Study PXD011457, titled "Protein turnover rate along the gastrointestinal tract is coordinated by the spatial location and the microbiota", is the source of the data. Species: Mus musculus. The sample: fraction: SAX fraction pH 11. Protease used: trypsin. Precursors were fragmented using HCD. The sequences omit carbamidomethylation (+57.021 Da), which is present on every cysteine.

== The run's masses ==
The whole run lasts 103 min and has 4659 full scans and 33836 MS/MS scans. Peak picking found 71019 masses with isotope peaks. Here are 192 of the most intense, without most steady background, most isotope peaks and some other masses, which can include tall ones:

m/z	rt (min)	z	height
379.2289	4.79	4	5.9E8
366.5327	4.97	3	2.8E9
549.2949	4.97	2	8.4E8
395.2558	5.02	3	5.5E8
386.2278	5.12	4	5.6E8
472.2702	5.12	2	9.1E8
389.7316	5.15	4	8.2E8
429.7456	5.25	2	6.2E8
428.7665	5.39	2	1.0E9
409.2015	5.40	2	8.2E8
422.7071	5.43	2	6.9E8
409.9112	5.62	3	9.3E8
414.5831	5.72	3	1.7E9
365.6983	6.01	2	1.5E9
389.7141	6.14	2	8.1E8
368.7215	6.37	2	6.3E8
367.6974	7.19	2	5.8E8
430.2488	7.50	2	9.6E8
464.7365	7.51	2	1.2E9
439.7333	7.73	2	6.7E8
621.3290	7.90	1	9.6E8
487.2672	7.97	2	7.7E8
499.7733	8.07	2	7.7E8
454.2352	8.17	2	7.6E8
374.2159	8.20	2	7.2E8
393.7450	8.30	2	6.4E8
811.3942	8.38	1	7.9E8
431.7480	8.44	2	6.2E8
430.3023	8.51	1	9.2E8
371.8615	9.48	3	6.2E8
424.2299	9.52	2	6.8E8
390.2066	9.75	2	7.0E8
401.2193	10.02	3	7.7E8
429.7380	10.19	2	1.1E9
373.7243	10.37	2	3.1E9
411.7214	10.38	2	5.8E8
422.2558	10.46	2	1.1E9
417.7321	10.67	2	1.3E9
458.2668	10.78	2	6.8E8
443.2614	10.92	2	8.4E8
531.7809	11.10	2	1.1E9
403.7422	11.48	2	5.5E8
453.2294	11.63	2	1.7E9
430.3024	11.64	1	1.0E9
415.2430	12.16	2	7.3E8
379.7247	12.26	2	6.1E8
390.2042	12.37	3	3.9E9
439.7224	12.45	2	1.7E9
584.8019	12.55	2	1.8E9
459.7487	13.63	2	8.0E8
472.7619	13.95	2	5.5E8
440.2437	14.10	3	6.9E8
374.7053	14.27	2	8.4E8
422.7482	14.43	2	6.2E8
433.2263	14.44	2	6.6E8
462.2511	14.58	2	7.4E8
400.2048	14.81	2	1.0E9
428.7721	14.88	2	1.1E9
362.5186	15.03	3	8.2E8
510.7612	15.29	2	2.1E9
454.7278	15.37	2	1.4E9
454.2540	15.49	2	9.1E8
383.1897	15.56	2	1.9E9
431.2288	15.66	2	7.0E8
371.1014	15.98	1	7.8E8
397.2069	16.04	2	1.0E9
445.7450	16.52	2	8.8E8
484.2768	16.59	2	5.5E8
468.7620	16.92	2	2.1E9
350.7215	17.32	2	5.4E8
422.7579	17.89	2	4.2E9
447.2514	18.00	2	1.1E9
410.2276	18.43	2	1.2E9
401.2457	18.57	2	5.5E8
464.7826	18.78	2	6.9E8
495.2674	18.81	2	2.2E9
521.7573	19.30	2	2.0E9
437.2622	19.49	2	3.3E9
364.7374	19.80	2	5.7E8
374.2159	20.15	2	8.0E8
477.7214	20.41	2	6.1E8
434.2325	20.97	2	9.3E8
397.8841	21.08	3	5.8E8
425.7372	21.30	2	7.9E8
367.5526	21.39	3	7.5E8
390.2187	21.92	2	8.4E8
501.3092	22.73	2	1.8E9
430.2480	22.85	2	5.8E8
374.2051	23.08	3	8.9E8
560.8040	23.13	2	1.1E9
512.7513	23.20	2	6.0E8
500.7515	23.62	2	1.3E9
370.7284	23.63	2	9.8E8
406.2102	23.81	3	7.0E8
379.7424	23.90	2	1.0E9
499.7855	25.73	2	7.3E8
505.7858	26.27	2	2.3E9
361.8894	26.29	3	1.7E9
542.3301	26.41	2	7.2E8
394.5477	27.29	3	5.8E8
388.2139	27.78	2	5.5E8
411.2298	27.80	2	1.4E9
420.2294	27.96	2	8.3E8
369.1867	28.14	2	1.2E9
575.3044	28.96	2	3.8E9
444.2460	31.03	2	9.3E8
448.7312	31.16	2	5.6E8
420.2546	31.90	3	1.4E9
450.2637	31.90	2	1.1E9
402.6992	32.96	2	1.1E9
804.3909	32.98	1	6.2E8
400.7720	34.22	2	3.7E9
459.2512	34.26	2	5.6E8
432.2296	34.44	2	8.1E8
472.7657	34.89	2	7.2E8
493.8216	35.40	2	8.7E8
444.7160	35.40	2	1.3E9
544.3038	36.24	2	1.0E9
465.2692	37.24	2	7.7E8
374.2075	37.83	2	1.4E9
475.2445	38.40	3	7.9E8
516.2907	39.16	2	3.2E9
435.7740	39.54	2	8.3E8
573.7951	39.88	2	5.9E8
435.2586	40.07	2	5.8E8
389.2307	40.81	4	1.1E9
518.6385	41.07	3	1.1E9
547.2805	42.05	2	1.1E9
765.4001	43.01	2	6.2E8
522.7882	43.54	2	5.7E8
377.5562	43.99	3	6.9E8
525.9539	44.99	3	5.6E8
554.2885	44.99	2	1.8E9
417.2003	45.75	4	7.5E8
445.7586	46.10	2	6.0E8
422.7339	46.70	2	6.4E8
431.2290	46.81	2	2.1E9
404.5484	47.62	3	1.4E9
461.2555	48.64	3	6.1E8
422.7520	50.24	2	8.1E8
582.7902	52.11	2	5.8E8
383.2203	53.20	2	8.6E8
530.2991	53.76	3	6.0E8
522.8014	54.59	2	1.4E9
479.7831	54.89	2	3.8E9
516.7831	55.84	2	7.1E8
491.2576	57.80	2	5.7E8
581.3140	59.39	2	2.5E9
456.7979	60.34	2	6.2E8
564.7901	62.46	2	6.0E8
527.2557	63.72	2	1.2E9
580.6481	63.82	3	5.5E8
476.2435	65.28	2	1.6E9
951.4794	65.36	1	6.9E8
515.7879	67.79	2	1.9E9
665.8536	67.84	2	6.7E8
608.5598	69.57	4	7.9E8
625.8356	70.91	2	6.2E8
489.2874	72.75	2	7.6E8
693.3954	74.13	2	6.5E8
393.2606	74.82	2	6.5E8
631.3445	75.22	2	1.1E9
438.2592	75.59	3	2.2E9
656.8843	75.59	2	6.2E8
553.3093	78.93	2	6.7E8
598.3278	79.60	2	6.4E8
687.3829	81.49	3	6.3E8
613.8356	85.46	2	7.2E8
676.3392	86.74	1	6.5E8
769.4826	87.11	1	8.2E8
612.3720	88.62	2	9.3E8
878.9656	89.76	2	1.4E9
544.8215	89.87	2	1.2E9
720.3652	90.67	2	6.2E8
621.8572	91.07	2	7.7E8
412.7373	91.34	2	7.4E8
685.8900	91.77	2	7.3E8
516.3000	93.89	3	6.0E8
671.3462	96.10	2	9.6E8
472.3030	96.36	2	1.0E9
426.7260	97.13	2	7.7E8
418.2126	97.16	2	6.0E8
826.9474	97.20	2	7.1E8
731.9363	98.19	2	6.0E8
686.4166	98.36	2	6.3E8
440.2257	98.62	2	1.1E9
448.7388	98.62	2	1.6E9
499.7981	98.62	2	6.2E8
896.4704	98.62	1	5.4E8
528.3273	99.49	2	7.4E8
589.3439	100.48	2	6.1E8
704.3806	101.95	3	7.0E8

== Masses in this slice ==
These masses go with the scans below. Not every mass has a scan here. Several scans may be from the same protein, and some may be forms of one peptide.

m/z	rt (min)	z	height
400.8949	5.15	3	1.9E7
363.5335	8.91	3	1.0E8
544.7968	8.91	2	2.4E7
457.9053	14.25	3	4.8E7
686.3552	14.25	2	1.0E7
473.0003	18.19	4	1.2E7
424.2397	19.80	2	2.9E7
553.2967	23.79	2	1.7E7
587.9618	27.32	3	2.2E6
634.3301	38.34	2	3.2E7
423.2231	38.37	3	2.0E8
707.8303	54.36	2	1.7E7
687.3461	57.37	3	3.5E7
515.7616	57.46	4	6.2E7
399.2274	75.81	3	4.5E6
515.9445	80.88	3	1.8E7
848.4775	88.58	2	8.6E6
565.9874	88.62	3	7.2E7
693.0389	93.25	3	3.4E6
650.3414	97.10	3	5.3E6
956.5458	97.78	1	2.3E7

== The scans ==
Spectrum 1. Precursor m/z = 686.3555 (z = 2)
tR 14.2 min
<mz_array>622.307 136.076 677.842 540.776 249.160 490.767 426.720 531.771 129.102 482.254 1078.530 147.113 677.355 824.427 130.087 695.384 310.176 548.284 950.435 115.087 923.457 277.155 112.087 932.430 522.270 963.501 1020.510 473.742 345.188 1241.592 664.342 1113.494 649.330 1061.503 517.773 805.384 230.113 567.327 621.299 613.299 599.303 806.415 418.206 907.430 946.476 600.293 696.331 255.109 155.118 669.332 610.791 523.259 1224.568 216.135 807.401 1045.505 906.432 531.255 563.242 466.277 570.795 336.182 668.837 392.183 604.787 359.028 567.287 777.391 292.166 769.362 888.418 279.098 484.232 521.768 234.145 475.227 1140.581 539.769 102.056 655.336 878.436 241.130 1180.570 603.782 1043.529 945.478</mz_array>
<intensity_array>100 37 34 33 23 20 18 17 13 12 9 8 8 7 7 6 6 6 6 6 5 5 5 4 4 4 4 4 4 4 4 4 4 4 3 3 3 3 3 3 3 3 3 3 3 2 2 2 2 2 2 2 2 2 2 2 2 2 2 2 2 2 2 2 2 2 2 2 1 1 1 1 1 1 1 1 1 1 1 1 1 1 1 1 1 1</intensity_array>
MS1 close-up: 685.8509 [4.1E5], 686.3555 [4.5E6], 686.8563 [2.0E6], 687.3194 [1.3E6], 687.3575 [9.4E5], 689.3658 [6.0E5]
Labelled peaks: 102.056 is imm. E, 112.087 is imm. R-NH3, 129.102 is y1-H2O, 130.087 is y1-NH3, 136.076 is imm. Y, 147.113 is y1, 230.113 is int QT, 249.160 is a2, 277.155 is b2, 279.098 is int YD, 292.166 is y2-H2O, 310.176 is y2, 392.183 is b3, 466.277 is y3, 482.254 is y7-NH3++, 490.767 is y7++, 523.259 is b8-NH3++, 531.255 is b4-NH3, 531.771 is b8++, 539.769 is y8-NH3++, 548.284 is b4, 567.327 is y4, 604.787 is b9-NH3++, 613.299 is b9++, 621.299 is y9-NH3++, 677.355 is precursor-H2O++, 677.842 is precursor-NH3++, 695.384 is y5, 777.391 is a6, 805.384 is b6, 806.415 is y6-H2O, 807.401 is y6-NH3, 824.427 is y6, 878.436 is a7, 888.418 is b7-H2O, 906.432 is b7, 963.501 is y7-NH3, 1045.505 is b8-NH3, 1078.530 is y8-NH3, 1241.592 is y9-NH3
Interpretation: IYDREQTRYK, probability 0.99
Protein: Ras GTPase-activating-like protein IQGAP1 (Iqgap1, Q9JKF1)

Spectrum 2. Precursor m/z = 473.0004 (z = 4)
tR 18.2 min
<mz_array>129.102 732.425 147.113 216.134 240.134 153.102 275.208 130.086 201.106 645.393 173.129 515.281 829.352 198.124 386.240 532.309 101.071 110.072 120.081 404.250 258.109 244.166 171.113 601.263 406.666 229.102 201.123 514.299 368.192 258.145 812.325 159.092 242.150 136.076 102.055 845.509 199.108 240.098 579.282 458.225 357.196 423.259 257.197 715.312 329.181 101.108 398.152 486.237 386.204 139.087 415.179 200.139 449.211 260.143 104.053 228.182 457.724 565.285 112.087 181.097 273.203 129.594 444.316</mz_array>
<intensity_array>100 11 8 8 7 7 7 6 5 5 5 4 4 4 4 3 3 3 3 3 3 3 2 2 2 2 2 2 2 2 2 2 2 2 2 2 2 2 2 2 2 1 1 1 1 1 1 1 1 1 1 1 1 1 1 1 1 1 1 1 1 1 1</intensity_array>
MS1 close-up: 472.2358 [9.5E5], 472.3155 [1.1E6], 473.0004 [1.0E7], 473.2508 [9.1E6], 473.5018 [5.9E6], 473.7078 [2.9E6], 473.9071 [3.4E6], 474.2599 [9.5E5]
Labelled peaks: 101.071 is imm. Q, 101.108 is imm. K, 102.055 is imm. E, 104.053 is imm. M, 129.102 is y1-H2O, 129.594 is y2-NH3++, 130.086 is y1-NH3, 147.113 is y1, 198.124 is b2-H2O, 199.108 is b2-NH3, 216.134 is b2, 257.197 is y2-H2O, 258.145 is y4-NH3++, 275.208 is y2, 329.181 is int SLQ, 357.196 is int KPM, 368.192 is int QEK-H2O, 386.204 is int QEK, 386.240 is y3-H2O, 404.250 is y3, 423.259 is y7++, 458.225 is int SLQE, 486.237 is int PMKE, 514.299 is y4-H2O, 515.281 is y4-NH3, 532.309 is y4, 579.282 is b10++, 601.263 is int PMKED, 645.393 is y5, 715.312 is int PMKEDN, 732.425 is y6, 845.509 is y7
Interpretation: SKPMKEDNNLSLQEKK, probability 0.99
Protein: Ras GTPase-activating-like protein IQGAP1 (Iqgap1, Q9JKF1)

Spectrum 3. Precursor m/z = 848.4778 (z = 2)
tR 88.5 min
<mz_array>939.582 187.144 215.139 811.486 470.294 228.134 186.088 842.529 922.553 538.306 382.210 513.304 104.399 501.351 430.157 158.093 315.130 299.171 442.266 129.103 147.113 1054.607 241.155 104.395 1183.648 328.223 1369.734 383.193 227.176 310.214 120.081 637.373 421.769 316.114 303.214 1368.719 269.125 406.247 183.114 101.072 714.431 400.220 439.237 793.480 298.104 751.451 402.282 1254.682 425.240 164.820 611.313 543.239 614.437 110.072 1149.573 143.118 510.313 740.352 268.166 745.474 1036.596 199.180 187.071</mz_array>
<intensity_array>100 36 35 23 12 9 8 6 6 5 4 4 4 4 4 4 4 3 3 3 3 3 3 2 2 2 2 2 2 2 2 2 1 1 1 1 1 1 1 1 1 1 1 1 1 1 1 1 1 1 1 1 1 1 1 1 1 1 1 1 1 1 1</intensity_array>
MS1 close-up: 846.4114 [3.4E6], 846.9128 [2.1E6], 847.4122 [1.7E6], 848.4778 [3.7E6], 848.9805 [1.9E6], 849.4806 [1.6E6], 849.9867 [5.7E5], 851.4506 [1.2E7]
Labelled peaks: 129.103 is y1-H2O, 147.113 is y1, 158.093 is int NA-CO, 186.088 is int NA, 187.144 is a2, 199.180 is int LI-CO, 215.139 is b2, 227.176 is int LI, 228.134 is int IN, 298.104 is int AED-H2O, 299.171 is int INA, 303.214 is y2, 310.214 is b3-H2O, 315.130 is int NAE, 316.114 is int AED, 328.223 is b3, 402.282 is y3, 421.769 is y7++, 425.240 is b4-NH3, 430.157 is int NAED, 439.237 is int PPMI, 442.266 is b4, 470.294 is y8++, 501.351 is y4, 513.304 is b5, 538.306 is int PPMIV, 614.437 is y5, 637.373 is int PPMIVV, 740.352 is b7-NH3, 745.474 is y6, 842.529 is y7, 922.553 is y8-NH3, 939.582 is y8, 1036.596 is y9-H2O, 1054.607 is y9, 1183.648 is y10, 1254.682 is y11
Interpretation: TLINAEDPPMIVVRK, probability 0.99
Protein: Ras GTPase-activating-like protein IQGAP1 (Iqgap1, Q9JKF1)

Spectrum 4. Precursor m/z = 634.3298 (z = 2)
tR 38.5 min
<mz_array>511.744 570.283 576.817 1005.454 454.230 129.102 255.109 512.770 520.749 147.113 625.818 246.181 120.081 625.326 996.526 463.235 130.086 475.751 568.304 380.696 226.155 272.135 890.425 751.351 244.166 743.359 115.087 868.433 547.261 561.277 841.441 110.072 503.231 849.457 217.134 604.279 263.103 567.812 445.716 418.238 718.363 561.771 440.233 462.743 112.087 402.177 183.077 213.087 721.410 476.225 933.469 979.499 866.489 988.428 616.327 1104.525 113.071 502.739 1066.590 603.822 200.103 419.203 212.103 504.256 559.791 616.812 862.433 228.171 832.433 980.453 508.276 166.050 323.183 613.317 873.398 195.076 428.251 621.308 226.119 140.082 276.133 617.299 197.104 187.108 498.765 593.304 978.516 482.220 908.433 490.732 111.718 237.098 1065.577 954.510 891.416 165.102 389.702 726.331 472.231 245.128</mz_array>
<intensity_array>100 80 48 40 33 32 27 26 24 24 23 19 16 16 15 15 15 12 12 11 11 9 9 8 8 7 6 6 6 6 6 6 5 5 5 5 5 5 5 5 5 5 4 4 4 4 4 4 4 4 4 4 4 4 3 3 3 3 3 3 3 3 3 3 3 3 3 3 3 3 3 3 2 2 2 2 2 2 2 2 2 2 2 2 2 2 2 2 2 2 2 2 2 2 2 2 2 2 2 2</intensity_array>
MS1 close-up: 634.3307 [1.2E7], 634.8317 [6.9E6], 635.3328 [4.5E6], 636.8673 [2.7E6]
Labelled peaks: 112.087 is imm. R-NH3, 120.081 is imm. F, 129.102 is y1-H2O, 130.086 is y1-NH3, 147.113 is y1, 228.171 is y2-H2O, 246.181 is y2, 255.109 is b2-NH3, 263.103 is int FD, 272.135 is b2, 276.133 is int FQ, 380.696 is b6++, 402.177 is b3-NH3, 419.203 is b3, 445.716 is b7-NH3++, 454.230 is b7++, 476.225 is int GRFD, 498.765 is y8++, 502.739 is b8-H2O++, 503.231 is b8-NH3++, 508.276 is y4, 511.744 is b8++, 547.261 is b4, 561.277 is b9++, 567.812 is y9-H2O++, 568.304 is y9-NH3++, 576.817 is y9++, 604.279 is b5, 625.326 is precursor-H2O++, 625.818 is precursor-NH3++, 743.359 is b6-NH3, 832.433 is y7-NH3, 849.457 is y7, 890.425 is b7-NH3, 978.516 is y8-H2O, 979.499 is y8-NH3, 996.526 is y8, 1005.454 is b8-NH3, 1104.525 is b9-NH3
Interpretation: DRFQGRFDVK, probability 0.99
Protein: Sodium/potassium-transporting ATPase subunit beta-1 (Atp1b1, P14094)

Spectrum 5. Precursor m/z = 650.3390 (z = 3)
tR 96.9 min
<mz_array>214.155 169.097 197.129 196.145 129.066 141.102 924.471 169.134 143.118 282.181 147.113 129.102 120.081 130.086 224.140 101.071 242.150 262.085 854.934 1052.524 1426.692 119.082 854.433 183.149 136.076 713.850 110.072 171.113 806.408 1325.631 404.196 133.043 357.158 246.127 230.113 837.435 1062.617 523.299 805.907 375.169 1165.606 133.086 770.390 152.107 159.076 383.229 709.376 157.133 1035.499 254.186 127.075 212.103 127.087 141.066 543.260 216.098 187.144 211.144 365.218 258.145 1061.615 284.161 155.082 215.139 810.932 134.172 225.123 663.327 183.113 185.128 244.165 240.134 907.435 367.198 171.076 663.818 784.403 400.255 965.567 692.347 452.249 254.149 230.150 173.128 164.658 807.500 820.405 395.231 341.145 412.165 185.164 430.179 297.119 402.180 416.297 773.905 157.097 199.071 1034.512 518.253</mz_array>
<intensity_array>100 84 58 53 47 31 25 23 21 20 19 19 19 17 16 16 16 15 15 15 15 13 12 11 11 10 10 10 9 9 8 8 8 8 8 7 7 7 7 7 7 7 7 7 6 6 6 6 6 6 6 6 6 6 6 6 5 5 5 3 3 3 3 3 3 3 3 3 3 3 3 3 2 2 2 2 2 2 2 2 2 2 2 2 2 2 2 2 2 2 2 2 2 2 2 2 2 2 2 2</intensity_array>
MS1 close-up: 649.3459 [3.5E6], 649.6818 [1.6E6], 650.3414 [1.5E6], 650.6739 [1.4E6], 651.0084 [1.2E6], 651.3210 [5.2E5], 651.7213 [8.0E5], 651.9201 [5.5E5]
Labelled peaks: 101.071 is a1, 129.102 is y1-H2O, 130.086 is y1-NH3, 133.043 is imm. C(cam), 136.076 is imm. Y, 147.113 is y1, 214.155 is a2, 224.140 is b2-H2O, 225.123 is b2-NH3, 242.150 is b2, 282.181 is int IPA, 357.158 is int ITC-H2O, 367.198 is y3, 375.169 is int ITC, 383.229 is int PAIT, 402.180 is int CIQ, 518.253 is y8-NH3++, 523.299 is y4, 543.260 is int PAITC, 663.327 is y10++, 692.347 is y5-NH3, 709.376 is y5, 713.850 is y11++, 770.390 is y12++, 784.403 is b7, 805.907 is y13++, 806.408 is y13++ M+1, 820.405 is y6-NH3, 837.435 is y6, 854.433 is y14++, 854.934 is y14++ M+1, 907.435 is y7-NH3, 924.471 is y7, 1034.512 is y8-H2O, 1035.499 is y8-NH3, 1052.524 is y8, 1165.606 is y9, 1325.631 is y10
Interpretation: QIPAITCIQSQWRGYK, probability 0.99
Protein: Ras GTPase-activating-like protein IQGAP1 (Iqgap1, Q9JKF1)

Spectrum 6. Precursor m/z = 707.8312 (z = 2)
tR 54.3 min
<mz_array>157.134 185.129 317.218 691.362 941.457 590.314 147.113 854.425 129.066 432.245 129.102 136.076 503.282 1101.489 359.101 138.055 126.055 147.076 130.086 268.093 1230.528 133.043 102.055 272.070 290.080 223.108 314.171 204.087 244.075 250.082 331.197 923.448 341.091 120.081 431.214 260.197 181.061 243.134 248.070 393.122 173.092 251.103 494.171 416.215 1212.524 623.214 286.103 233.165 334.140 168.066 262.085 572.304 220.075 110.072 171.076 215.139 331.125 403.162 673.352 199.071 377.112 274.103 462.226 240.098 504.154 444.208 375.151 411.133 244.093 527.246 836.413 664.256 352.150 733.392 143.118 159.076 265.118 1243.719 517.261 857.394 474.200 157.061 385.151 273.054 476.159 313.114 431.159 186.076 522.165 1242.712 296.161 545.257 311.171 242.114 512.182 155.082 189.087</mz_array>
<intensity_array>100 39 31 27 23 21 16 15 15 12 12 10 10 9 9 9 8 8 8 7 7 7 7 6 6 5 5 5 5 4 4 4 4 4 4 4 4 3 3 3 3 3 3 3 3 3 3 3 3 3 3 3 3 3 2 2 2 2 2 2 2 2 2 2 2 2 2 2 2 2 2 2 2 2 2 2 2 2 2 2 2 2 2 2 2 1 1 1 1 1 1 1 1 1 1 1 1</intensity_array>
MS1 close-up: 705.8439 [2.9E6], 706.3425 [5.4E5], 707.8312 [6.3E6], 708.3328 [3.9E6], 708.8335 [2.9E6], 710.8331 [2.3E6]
Labelled peaks: 102.055 is imm. E, 129.102 is y1-H2O, 130.086 is y1-NH3, 133.043 is imm. C(cam), 136.076 is imm. Y, 147.113 is y1, 157.134 is a2, 159.076 is int SA, 171.076 is int TS-H2O, 185.129 is b2, 189.087 is int TS, 215.139 is int IE-CO, 220.075 is int CS-CO, 223.108 is int SY-CO, 243.134 is int IE, 244.093 is int ADG, 248.070 is int CS, 251.103 is int SY, 260.197 is y2, 262.085 is int EC-CO, 265.118 is int YT, 272.070 is int EC-H2O, 274.103 is int SAD, 290.080 is int EC, 296.161 is b3-H2O, 314.171 is b3, 317.218 is y3, 331.125 is int SADG, 334.140 is int SYT-H2O, 352.150 is int SYT, 359.101 is int ECS-H2O, 375.151 is int TSAD, 377.112 is int ECS, 385.151 is int IEC-H2O, 393.122 is int CSY-H2O, 403.162 is int IEC, 411.133 is int CSY, 432.245 is y4, 462.226 is y9-H2O++, 474.200 is b4, 503.282 is y5, 512.182 is int CSYT, 572.304 is y6-H2O, 590.314 is y6, 673.352 is y7-H2O, 691.362 is y7, 836.413 is y8-H2O, 854.425 is y8, 923.448 is y9-H2O, 941.457 is y9, 1101.489 is y10, 1212.524 is y11-H2O, 1230.528 is y11
Interpretation: AIECSYTSADGLK, probability 0.99
Protein: 7-dehydrocholesterol reductase (Dhcr7, O88455)

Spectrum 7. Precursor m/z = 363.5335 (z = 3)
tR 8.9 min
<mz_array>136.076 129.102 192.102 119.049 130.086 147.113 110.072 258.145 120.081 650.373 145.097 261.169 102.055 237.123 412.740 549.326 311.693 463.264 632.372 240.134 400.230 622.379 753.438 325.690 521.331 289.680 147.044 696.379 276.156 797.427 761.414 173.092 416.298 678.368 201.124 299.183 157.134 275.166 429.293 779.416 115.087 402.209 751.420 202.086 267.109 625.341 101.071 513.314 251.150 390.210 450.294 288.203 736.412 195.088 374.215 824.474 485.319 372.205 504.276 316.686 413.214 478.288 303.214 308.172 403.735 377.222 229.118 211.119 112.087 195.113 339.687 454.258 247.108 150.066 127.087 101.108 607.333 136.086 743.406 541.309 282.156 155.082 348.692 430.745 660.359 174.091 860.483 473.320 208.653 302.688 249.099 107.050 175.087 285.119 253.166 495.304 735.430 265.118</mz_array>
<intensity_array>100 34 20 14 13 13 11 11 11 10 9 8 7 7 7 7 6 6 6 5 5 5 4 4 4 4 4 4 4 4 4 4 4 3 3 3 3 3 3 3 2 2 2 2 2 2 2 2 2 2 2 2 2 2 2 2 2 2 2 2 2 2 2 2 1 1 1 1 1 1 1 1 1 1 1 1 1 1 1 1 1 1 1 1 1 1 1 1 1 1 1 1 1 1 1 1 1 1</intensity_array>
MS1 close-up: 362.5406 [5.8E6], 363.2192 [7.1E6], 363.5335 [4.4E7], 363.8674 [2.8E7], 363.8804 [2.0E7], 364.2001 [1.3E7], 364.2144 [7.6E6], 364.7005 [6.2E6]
Labelled peaks: 101.108 is imm. K, 102.055 is imm. E, 110.072 is imm. H, 112.087 is imm. R-NH3, 129.102 is y1-H2O, 130.086 is y1-NH3, 136.076 is imm. Y, 145.097 is int TA-CO, 147.113 is y1, 155.082 is int TA-H2O, 173.092 is int TA, 237.123 is a2, 247.108 is b2-H2O, 249.099 is int HE-H2O, 251.150 is int LH, 258.145 is y2-H2O, 265.118 is b2, 267.109 is int HE, 276.156 is y2, 299.183 is int AAR, 377.222 is y6++, 400.230 is int TAAR, 403.735 is y7-H2O++, 412.740 is y7++, 413.214 is y3, 454.258 is y8-H2O++, 463.264 is y8++, 478.288 is int ARLH, 735.430 is y6-H2O, 736.412 is y6-NH3, 753.438 is y6, 824.474 is y7
Interpretation: YTAARLHEK, probability 0.99
Protein: Ras GTPase-activating-like protein IQGAP1 (Iqgap1, Q9JKF1)

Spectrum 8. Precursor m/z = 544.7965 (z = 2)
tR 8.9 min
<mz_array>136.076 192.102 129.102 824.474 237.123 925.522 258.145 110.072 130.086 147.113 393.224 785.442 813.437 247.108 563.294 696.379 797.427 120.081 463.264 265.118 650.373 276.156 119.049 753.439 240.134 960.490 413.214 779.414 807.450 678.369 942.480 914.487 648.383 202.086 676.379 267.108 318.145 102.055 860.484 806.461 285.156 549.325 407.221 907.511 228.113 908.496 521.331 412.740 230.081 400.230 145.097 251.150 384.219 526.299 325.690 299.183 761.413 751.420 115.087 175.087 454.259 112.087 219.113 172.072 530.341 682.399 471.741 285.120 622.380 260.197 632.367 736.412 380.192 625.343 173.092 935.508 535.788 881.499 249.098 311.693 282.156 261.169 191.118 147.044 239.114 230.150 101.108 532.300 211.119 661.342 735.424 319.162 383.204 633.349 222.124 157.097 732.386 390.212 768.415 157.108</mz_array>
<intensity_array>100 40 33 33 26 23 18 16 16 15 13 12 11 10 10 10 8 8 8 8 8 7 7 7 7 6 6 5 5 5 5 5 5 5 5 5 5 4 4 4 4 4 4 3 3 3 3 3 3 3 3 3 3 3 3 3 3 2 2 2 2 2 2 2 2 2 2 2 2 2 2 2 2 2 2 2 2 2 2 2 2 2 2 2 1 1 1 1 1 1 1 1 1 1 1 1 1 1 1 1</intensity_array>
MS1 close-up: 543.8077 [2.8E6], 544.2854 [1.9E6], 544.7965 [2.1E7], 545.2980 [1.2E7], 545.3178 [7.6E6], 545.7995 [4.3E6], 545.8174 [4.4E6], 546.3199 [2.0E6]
Same neutral mass as scan 7, at another charge and at about the same time. The peaks in common include that scan's b2, y1, y2, y3, y6, y7, y7++ and y8++.
Labelled peaks: 101.108 is imm. K, 102.055 is imm. E, 110.072 is imm. H, 112.087 is imm. R-NH3, 129.102 is y1-H2O, 130.086 is y1-NH3, 136.076 is imm. Y, 145.097 is int TA-CO, 147.113 is y1, 173.092 is int TA, 237.123 is a2, 239.114 is int HE-CO, 247.108 is b2-H2O, 249.098 is int HE-H2O, 251.150 is int LH, 258.145 is y2-H2O, 265.118 is b2, 267.108 is int HE, 276.156 is y2, 299.183 is int AAR, 318.145 is b3-H2O, 380.192 is int LHE, 400.230 is int TAAR, 407.221 is b7++, 412.740 is y7++, 413.214 is y3, 454.259 is y8-H2O++, 463.264 is y8++, 471.741 is b8++, 526.299 is y4, 535.788 is precursor-H2O++, 563.294 is b5, 648.383 is a6, 676.379 is b6, 682.399 is y5, 735.424 is y6-H2O, 736.412 is y6-NH3, 753.439 is y6, 785.442 is a7, 806.461 is y7-H2O, 807.450 is y7-NH3, 813.437 is b7, 824.474 is y7, 907.511 is y8-H2O, 908.496 is y8-NH3, 914.487 is a8, 925.522 is y8, 942.480 is b8
Interpretation: YTAARLHEK, probability 0.99
Protein: Ras GTPase-activating-like protein IQGAP1 (Iqgap1, Q9JKF1)

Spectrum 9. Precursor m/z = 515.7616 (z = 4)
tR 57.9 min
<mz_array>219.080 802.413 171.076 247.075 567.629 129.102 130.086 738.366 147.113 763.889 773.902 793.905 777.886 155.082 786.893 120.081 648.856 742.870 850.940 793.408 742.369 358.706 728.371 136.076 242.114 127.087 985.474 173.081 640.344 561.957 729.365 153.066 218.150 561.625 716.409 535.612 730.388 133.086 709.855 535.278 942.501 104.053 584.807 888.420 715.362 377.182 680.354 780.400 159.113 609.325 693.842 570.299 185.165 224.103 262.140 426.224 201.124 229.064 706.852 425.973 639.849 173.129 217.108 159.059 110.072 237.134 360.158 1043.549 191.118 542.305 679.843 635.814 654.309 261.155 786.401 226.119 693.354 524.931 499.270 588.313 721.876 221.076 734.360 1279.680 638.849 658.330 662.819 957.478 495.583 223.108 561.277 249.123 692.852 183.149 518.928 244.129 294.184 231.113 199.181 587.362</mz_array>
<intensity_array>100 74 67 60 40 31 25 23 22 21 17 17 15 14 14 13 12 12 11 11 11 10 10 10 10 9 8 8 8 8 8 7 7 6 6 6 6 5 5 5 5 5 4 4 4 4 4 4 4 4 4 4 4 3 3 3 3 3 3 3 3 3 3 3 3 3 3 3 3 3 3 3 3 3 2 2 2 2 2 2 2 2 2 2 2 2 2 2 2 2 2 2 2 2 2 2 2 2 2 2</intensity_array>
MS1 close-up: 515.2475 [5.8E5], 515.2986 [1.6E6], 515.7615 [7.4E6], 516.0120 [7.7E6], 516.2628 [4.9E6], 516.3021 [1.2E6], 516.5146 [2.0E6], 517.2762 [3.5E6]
Labelled peaks: 104.053 is imm. M, 127.087 is int PG-CO, 129.102 is y1-H2O, 130.086 is y1-NH3, 136.076 is imm. Y, 147.113 is y1, 155.082 is int PG, 201.124 is y2-NH3, 218.150 is y2, 219.080 is a2, 224.103 is int PGS-H2O, 229.064 is b2-H2O, 242.114 is int PGS, 247.075 is b2, 294.184 is y6++, 358.706 is y7++, 360.158 is b3, 425.973 is y16++++, 426.224 is y16++++ M+1, 535.278 is y15+++, 535.612 is y15+++ M+1, 567.629 is y16+++, 587.362 is y6, 639.849 is y12-H2O++, 640.344 is y12-NH3++, 648.856 is y12++, 658.330 is int PGSYPR, 716.409 is y7, 721.876 is y13-NH3++, 730.388 is y13++, 773.902 is y14++, 793.408 is y15-H2O++, 793.905 is y15-NH3++, 802.413 is y15++, 850.940 is y16++, 942.501 is y9, 1043.549 is y10, 1279.680 is y12-NH3
Interpretation: DMLPGSYPRTPEERAAAAK, probability 0.99
Protein: NADH dehydrogenase [ubiquinone] 1 beta subcomplex subunit 8, mitochondrial (Ndufb8, Q9D6J5)

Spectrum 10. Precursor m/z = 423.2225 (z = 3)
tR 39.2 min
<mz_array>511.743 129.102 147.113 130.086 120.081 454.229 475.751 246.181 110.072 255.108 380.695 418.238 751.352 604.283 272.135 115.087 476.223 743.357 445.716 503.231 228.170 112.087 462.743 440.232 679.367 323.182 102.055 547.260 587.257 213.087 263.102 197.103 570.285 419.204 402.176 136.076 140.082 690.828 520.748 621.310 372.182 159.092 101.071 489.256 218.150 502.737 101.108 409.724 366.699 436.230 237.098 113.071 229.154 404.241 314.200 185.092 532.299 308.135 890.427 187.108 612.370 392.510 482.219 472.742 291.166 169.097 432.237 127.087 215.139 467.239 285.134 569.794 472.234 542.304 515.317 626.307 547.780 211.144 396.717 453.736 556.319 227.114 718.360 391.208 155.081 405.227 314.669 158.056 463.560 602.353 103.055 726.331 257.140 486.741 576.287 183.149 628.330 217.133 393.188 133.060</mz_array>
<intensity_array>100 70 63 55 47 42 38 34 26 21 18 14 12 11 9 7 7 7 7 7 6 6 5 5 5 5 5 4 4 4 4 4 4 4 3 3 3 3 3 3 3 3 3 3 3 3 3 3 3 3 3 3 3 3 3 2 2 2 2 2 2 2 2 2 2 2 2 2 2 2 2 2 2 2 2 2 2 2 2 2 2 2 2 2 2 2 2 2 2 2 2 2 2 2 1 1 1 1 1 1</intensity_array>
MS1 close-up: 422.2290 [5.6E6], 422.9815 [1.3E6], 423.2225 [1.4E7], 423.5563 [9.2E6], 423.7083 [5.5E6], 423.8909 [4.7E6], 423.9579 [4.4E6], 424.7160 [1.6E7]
The same neutral mass as scan 4, at another charge. The peaks in common include scan 4's b3, b4, b5, b6++, b7++, b8++, y1 and y2.
Labelled peaks: 101.071 is imm. Q, 101.108 is imm. K, 112.087 is imm. R-NH3, 120.081 is imm. F, 129.102 is y1-H2O, 130.086 is y1-NH3, 147.113 is y1, 228.170 is y2-H2O, 229.154 is y2-NH3, 246.181 is y2, 255.108 is b2-NH3, 263.102 is int FD, 272.135 is b2, 372.182 is b6-NH3++, 380.695 is b6++, 391.208 is a3, 402.176 is b3-NH3, 419.204 is b3, 432.237 is int RFQ, 445.716 is b7-NH3++, 454.229 is b7++, 476.223 is int GRFD, 489.256 is int RFQG, 502.737 is b8-H2O++, 503.231 is b8-NH3++, 511.743 is b8++, 547.260 is b4, 576.287 is a5, 587.257 is b5-NH3, 604.283 is b5, 743.357 is b6-NH3, 890.427 is b7-NH3
Interpretation: DRFQGRFDVK, probability 0.99
Protein: Sodium/potassium-transporting ATPase subunit beta-1 (Atp1b1, P14094)

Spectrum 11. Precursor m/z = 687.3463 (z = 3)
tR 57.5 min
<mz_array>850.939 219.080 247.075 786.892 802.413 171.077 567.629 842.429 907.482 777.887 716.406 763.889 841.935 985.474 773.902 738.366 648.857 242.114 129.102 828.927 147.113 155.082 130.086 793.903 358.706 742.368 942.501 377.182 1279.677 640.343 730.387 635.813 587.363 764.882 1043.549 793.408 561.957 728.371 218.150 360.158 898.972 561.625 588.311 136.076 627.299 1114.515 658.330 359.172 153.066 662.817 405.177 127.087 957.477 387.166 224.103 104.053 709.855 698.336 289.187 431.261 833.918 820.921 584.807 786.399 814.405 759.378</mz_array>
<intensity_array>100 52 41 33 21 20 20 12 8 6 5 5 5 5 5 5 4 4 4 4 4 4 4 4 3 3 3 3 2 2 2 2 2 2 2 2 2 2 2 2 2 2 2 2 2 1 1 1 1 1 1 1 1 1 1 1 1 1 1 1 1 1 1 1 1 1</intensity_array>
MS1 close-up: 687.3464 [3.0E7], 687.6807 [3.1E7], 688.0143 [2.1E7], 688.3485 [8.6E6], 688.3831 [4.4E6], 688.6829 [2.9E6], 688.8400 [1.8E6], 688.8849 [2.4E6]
The same neutral mass as scan 9, in a different charge state and at about the same time. Recurring here: scan 9's y9, y10, y12++, y13++, y14++, y15++, y16++ and y16+++.
Labelled peaks: 104.053 is imm. M, 127.087 is int PG-CO, 129.102 is y1-H2O, 130.086 is y1-NH3, 136.076 is imm. Y, 147.113 is y1, 155.082 is int PG, 218.150 is y2, 219.080 is a2, 224.103 is int PGS-H2O, 242.114 is int PGS, 247.075 is b2, 289.187 is y3, 358.706 is y7++, 360.158 is b3, 405.177 is int PGSY, 431.261 is y5, 567.629 is y16+++, 587.363 is y6, 640.343 is y12-NH3++, 648.857 is y12++, 658.330 is int PGSYPR, 716.406 is y7, 730.387 is y13++, 773.902 is y14++, 793.408 is y15-H2O++, 793.903 is y15-NH3++, 802.413 is y15++, 841.935 is y16-H2O++, 842.429 is y16-NH3++, 850.939 is y16++, 898.972 is y17-NH3++, 907.482 is y17++, 942.501 is y9, 1043.549 is y10, 1279.677 is y12-NH3
Interpretation: DMLPGSYPRTPEERAAAAK, probability 0.99
Protein: NADH dehydrogenase [ubiquinone] 1 beta subcomplex subunit 8, mitochondrial (Ndufb8, Q9D6J5)

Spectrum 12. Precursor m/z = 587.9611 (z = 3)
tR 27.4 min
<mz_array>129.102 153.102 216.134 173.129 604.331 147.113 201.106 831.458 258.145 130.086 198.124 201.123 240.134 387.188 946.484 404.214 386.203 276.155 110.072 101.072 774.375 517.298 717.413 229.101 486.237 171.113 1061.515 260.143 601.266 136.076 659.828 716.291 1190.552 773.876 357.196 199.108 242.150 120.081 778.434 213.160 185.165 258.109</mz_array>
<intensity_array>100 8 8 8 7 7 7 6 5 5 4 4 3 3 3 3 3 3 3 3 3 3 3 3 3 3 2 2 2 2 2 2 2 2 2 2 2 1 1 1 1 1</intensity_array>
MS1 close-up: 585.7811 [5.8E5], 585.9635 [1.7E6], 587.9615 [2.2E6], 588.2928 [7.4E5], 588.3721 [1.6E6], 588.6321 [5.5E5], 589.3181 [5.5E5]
Labelled peaks: 101.072 is imm. Q, 129.102 is y1-H2O, 130.086 is y1-NH3, 147.113 is y1, 198.124 is b2-H2O, 199.108 is b2-NH3, 216.134 is b2, 258.145 is y2-H2O, 276.155 is y2, 357.196 is int KPM, 386.203 is y3-H2O, 387.188 is y3-NH3, 404.214 is y3, 486.237 is int PMKE, 517.298 is y4, 601.266 is int PMKED, 604.331 is y5, 659.828 is y11++, 716.291 is int PMKEDN[Deamidated], 717.413 is y6, 773.876 is y13++, 774.375 is y13++ M+1, 831.458 is y7, 946.484 is y8, 1061.515 is y9, 1190.552 is y10
Interpretation: SKPMKEDN[Deamidated]NLSLQEK, probability 0.90; else SKPMKEDNN[Deamidated]LSLQEK, probability 0.05
The doubt is over which residue is modified.
Protein: Ras GTPase-activating-like protein IQGAP1 (Iqgap1, Q9JKF1)

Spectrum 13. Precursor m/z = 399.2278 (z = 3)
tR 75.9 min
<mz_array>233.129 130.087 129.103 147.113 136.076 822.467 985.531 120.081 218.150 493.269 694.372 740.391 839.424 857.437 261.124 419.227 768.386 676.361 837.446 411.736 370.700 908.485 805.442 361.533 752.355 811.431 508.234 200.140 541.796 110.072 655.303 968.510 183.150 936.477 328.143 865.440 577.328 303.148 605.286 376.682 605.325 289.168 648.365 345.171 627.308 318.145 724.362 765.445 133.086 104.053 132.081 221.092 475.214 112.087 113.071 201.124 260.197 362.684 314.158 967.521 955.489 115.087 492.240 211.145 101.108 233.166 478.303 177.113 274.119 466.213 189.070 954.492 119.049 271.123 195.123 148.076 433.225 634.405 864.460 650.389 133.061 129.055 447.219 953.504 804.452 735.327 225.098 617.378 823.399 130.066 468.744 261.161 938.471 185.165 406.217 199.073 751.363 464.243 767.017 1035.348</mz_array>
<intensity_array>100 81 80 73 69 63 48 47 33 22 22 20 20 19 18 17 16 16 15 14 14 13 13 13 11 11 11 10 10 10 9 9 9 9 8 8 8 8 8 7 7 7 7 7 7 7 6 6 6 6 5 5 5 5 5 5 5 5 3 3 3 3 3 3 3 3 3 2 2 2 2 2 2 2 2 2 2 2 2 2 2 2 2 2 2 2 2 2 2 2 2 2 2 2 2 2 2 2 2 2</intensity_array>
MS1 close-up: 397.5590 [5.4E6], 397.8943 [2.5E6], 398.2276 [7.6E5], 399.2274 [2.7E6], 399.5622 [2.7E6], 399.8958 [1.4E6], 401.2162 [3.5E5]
Labelled peaks: 101.108 is imm. K, 104.053 is imm. M, 112.087 is imm. R-NH3, 120.081 is imm. F, 129.103 is y1-H2O, 130.087 is y1-NH3, 136.076 is imm. Y, 147.113 is y1, 183.150 is a2, 189.070 is int GM, 200.140 is y2-H2O, 201.124 is y2-NH3, 211.145 is b2, 218.150 is y2, 221.092 is int YG, 233.129 is int PY-CO, 233.166 is int FI-CO, 261.124 is int PY, 261.161 is int FI, 318.145 is int PYG, 345.171 is int GMR, 361.533 is y9+++, 411.736 is y7++, 433.225 is b7++, 478.303 is y4, 492.240 is int GMRF, 493.269 is y8++, 508.234 is int YGMR, 541.796 is y9++, 605.286 is int PYGMR, 617.378 is y5-NH3, 634.405 is y5, 752.355 is int PYGMRF, 765.445 is y6, 805.442 is y7-NH3, 822.467 is y7, 837.446 is a7, 865.440 is b7, 968.510 is y8-NH3, 985.531 is y8
Interpretation: IPYGMRFIAK, probability 0.99
Protein: Ras GTPase-activating-like protein IQGAP1 (Iqgap1, Q9JKF1)

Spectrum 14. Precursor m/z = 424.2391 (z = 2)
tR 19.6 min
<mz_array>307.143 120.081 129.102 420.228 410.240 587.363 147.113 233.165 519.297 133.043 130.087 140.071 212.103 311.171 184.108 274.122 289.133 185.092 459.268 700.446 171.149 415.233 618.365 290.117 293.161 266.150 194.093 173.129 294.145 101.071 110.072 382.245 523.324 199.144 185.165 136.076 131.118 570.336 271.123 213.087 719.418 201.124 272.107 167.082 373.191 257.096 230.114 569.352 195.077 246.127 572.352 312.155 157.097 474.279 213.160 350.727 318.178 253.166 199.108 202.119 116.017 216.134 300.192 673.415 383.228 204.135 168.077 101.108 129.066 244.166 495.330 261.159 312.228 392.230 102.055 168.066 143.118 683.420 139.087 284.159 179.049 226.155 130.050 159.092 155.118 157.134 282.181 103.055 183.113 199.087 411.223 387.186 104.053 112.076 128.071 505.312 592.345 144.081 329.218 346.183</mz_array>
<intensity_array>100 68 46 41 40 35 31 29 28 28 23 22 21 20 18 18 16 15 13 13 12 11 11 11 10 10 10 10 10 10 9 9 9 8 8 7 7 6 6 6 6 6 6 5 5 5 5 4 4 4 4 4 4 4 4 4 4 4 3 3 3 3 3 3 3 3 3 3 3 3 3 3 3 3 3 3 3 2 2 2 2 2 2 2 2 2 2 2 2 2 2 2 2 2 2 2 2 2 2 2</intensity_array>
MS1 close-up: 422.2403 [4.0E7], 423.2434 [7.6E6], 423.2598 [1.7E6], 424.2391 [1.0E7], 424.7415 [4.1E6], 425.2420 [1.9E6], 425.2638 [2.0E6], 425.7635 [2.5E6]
Labelled peaks: 101.071 is a1, 101.108 is imm. K, 129.102 is y1-H2O, 130.087 is y1-NH3, 133.043 is imm. C(cam), 147.113 is y1, 202.119 is a2, 212.103 is b2-H2O, 213.087 is b2-NH3, 230.114 is b2, 282.181 is int TVV-H2O, 289.133 is y2-H2O, 290.117 is y2-NH3, 300.192 is int TVV, 307.143 is y2, 311.171 is b3-H2O, 312.155 is b3-NH3, 312.228 is int VVI, 373.191 is int VIC, 410.240 is b4-H2O, 411.223 is b4-NH3, 415.233 is precursor-H2O++, 420.228 is y3, 519.297 is y4, 523.324 is b5-H2O, 618.365 is y5, 719.418 is y6
Interpretation: QTVVICK, probability 0.99
Protein: Desmocollin-2 (Dsc2, P55292)

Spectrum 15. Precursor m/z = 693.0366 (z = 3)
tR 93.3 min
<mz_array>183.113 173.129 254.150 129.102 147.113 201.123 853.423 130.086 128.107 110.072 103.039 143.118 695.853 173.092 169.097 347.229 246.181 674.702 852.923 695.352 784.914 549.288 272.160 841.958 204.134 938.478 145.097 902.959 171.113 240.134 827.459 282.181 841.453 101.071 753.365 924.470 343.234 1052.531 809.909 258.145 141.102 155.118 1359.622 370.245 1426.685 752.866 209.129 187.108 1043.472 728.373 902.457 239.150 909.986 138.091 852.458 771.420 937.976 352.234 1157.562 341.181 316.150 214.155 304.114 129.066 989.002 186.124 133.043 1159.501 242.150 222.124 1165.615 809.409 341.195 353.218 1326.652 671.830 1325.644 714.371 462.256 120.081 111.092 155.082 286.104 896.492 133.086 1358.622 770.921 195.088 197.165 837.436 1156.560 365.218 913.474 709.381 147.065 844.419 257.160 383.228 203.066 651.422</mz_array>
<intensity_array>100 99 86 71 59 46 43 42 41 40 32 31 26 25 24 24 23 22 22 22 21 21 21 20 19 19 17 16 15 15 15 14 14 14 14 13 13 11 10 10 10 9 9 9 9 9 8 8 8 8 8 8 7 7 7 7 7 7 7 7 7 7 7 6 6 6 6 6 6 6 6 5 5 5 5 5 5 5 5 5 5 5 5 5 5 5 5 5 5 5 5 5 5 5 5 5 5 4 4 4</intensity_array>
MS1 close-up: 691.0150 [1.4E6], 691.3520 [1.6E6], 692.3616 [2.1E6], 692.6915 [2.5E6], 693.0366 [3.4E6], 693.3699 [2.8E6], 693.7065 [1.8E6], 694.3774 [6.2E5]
Compared with scan 5, the neutral mass is about 128.09 Da heavier. Shared peaks include scan 5's y1, y5, y6, y7, y8, y9 and y10. Moved by the same mass: scan 5's b2 to 370.245 (b3 here).
Labelled peaks: 101.071 is imm. Q, 120.081 is b2-H2O++, 129.102 is y1-H2O, 130.086 is y1-NH3, 133.043 is imm. C(cam), 147.113 is y1, 239.150 is b2-H2O, 240.134 is b2-NH3, 257.160 is b2, 352.234 is b3-H2O, 353.218 is b3-NH3, 370.245 is b3, 651.422 is b6, 709.381 is y5, 837.436 is y6, 902.457 is y15-NH3++, 902.959 is y15-NH3++ M+1, 924.470 is y7, 1052.531 is y8, 1165.615 is y9, 1325.644 is y10, 1326.652 is y10 M+1, 1426.685 is y11
Interpretation: KQIPAITCIQSQWRGYK, probability 0.90
Protein: Ras GTPase-activating-like protein IQGAP1 (Iqgap1, Q9JKF1)

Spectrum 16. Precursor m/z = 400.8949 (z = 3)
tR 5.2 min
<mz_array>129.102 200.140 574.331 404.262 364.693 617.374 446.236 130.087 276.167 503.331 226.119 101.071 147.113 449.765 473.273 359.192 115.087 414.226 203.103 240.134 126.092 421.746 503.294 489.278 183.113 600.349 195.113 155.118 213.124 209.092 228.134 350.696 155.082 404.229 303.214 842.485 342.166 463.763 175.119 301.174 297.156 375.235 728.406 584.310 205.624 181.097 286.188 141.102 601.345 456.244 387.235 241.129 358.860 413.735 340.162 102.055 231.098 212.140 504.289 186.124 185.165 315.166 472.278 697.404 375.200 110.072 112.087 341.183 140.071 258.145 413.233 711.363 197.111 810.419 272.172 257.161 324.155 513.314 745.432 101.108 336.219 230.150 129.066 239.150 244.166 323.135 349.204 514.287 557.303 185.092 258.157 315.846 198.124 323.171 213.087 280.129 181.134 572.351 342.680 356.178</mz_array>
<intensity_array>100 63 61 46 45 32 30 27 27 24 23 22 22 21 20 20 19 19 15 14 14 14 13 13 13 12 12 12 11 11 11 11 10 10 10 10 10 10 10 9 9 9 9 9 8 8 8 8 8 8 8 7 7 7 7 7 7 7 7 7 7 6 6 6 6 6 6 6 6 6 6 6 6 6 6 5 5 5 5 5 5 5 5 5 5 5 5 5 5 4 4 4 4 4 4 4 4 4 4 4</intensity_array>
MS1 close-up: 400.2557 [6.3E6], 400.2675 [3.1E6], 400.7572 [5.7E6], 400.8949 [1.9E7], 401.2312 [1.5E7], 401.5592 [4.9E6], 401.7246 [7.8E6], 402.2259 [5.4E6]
Labelled peaks: 101.071 is imm. Q, 101.108 is a1, 102.055 is imm. E, 112.087 is imm. R-NH3, 129.102 is y1-H2O, 130.087 is y1-NH3, 147.113 is y1, 212.140 is b2-H2O, 213.124 is b2-NH3, 230.150 is b2, 286.188 is y2-NH3, 297.156 is int NVT-H2O, 303.214 is y2, 315.166 is int NVT, 340.162 is int PQN, 341.183 is b3-H2O, 342.166 is b3-NH3, 359.192 is b3, 387.235 is y3-NH3, 404.262 is y3, 413.233 is y7-NH3++, 421.746 is y7++, 456.244 is b4, 503.331 is y4, 584.310 is b5, 600.349 is y5-NH3, 617.374 is y5, 728.406 is y6-NH3, 745.432 is y6, 842.485 is y7
Interpretation: KTEPQNVTRK, probability 0.99
Protein: SH2 domain-containing protein 4A (Sh2d4a, Q9D7V1)

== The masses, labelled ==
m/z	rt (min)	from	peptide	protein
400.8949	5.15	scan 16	KTEPQNVTRK	Sh2d4a
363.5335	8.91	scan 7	YTAARLHEK	Iqgap1
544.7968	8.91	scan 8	YTAARLHEK	Iqgap1
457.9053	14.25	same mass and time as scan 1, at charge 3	IYDREQTRYK	Iqgap1
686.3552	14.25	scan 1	IYDREQTRYK	Iqgap1
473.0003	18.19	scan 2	SKPMKEDNNLSLQEKK	Iqgap1
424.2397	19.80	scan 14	QTVVICK	Dsc2
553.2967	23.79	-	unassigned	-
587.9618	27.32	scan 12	SKPMKEDN[Deamidated]NLSLQEK (site uncertain)	Iqgap1
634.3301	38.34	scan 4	DRFQGRFDVK	Atp1b1
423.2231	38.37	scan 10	DRFQGRFDVK	Atp1b1
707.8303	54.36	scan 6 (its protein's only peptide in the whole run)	AIECSYTSADGLK	Dhcr7 (rests on one peptide)
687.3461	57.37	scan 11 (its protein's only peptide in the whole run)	DMLPGSYPRTPEERAAAAK	Ndufb8 (rests on one peptide)
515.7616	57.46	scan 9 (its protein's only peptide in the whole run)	DMLPGSYPRTPEERAAAAK	Ndufb8 (rests on one peptide)
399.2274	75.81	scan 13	IPYGMRFIAK	Iqgap1
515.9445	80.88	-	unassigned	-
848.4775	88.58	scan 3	TLINAEDPPMIVVRK	Iqgap1
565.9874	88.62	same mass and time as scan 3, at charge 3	TLINAEDPPMIVVRK	Iqgap1
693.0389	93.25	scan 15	KQIPAITCIQSQWRGYK	Iqgap1
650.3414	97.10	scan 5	QIPAITCIQSQWRGYK	Iqgap1
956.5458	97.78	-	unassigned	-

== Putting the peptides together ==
- Scans 1, 2, 3, 5, 7, 8, 12, 13 and 15: 8 peptides of Ras GTPase-activating-like protein IQGAP1 (Iqgap1, Q9JKF1). These scans cover residues 95-104, 774-790, 857-871, 1156-1165, 1441-1456 and 1563-1571 of its 1657 residues.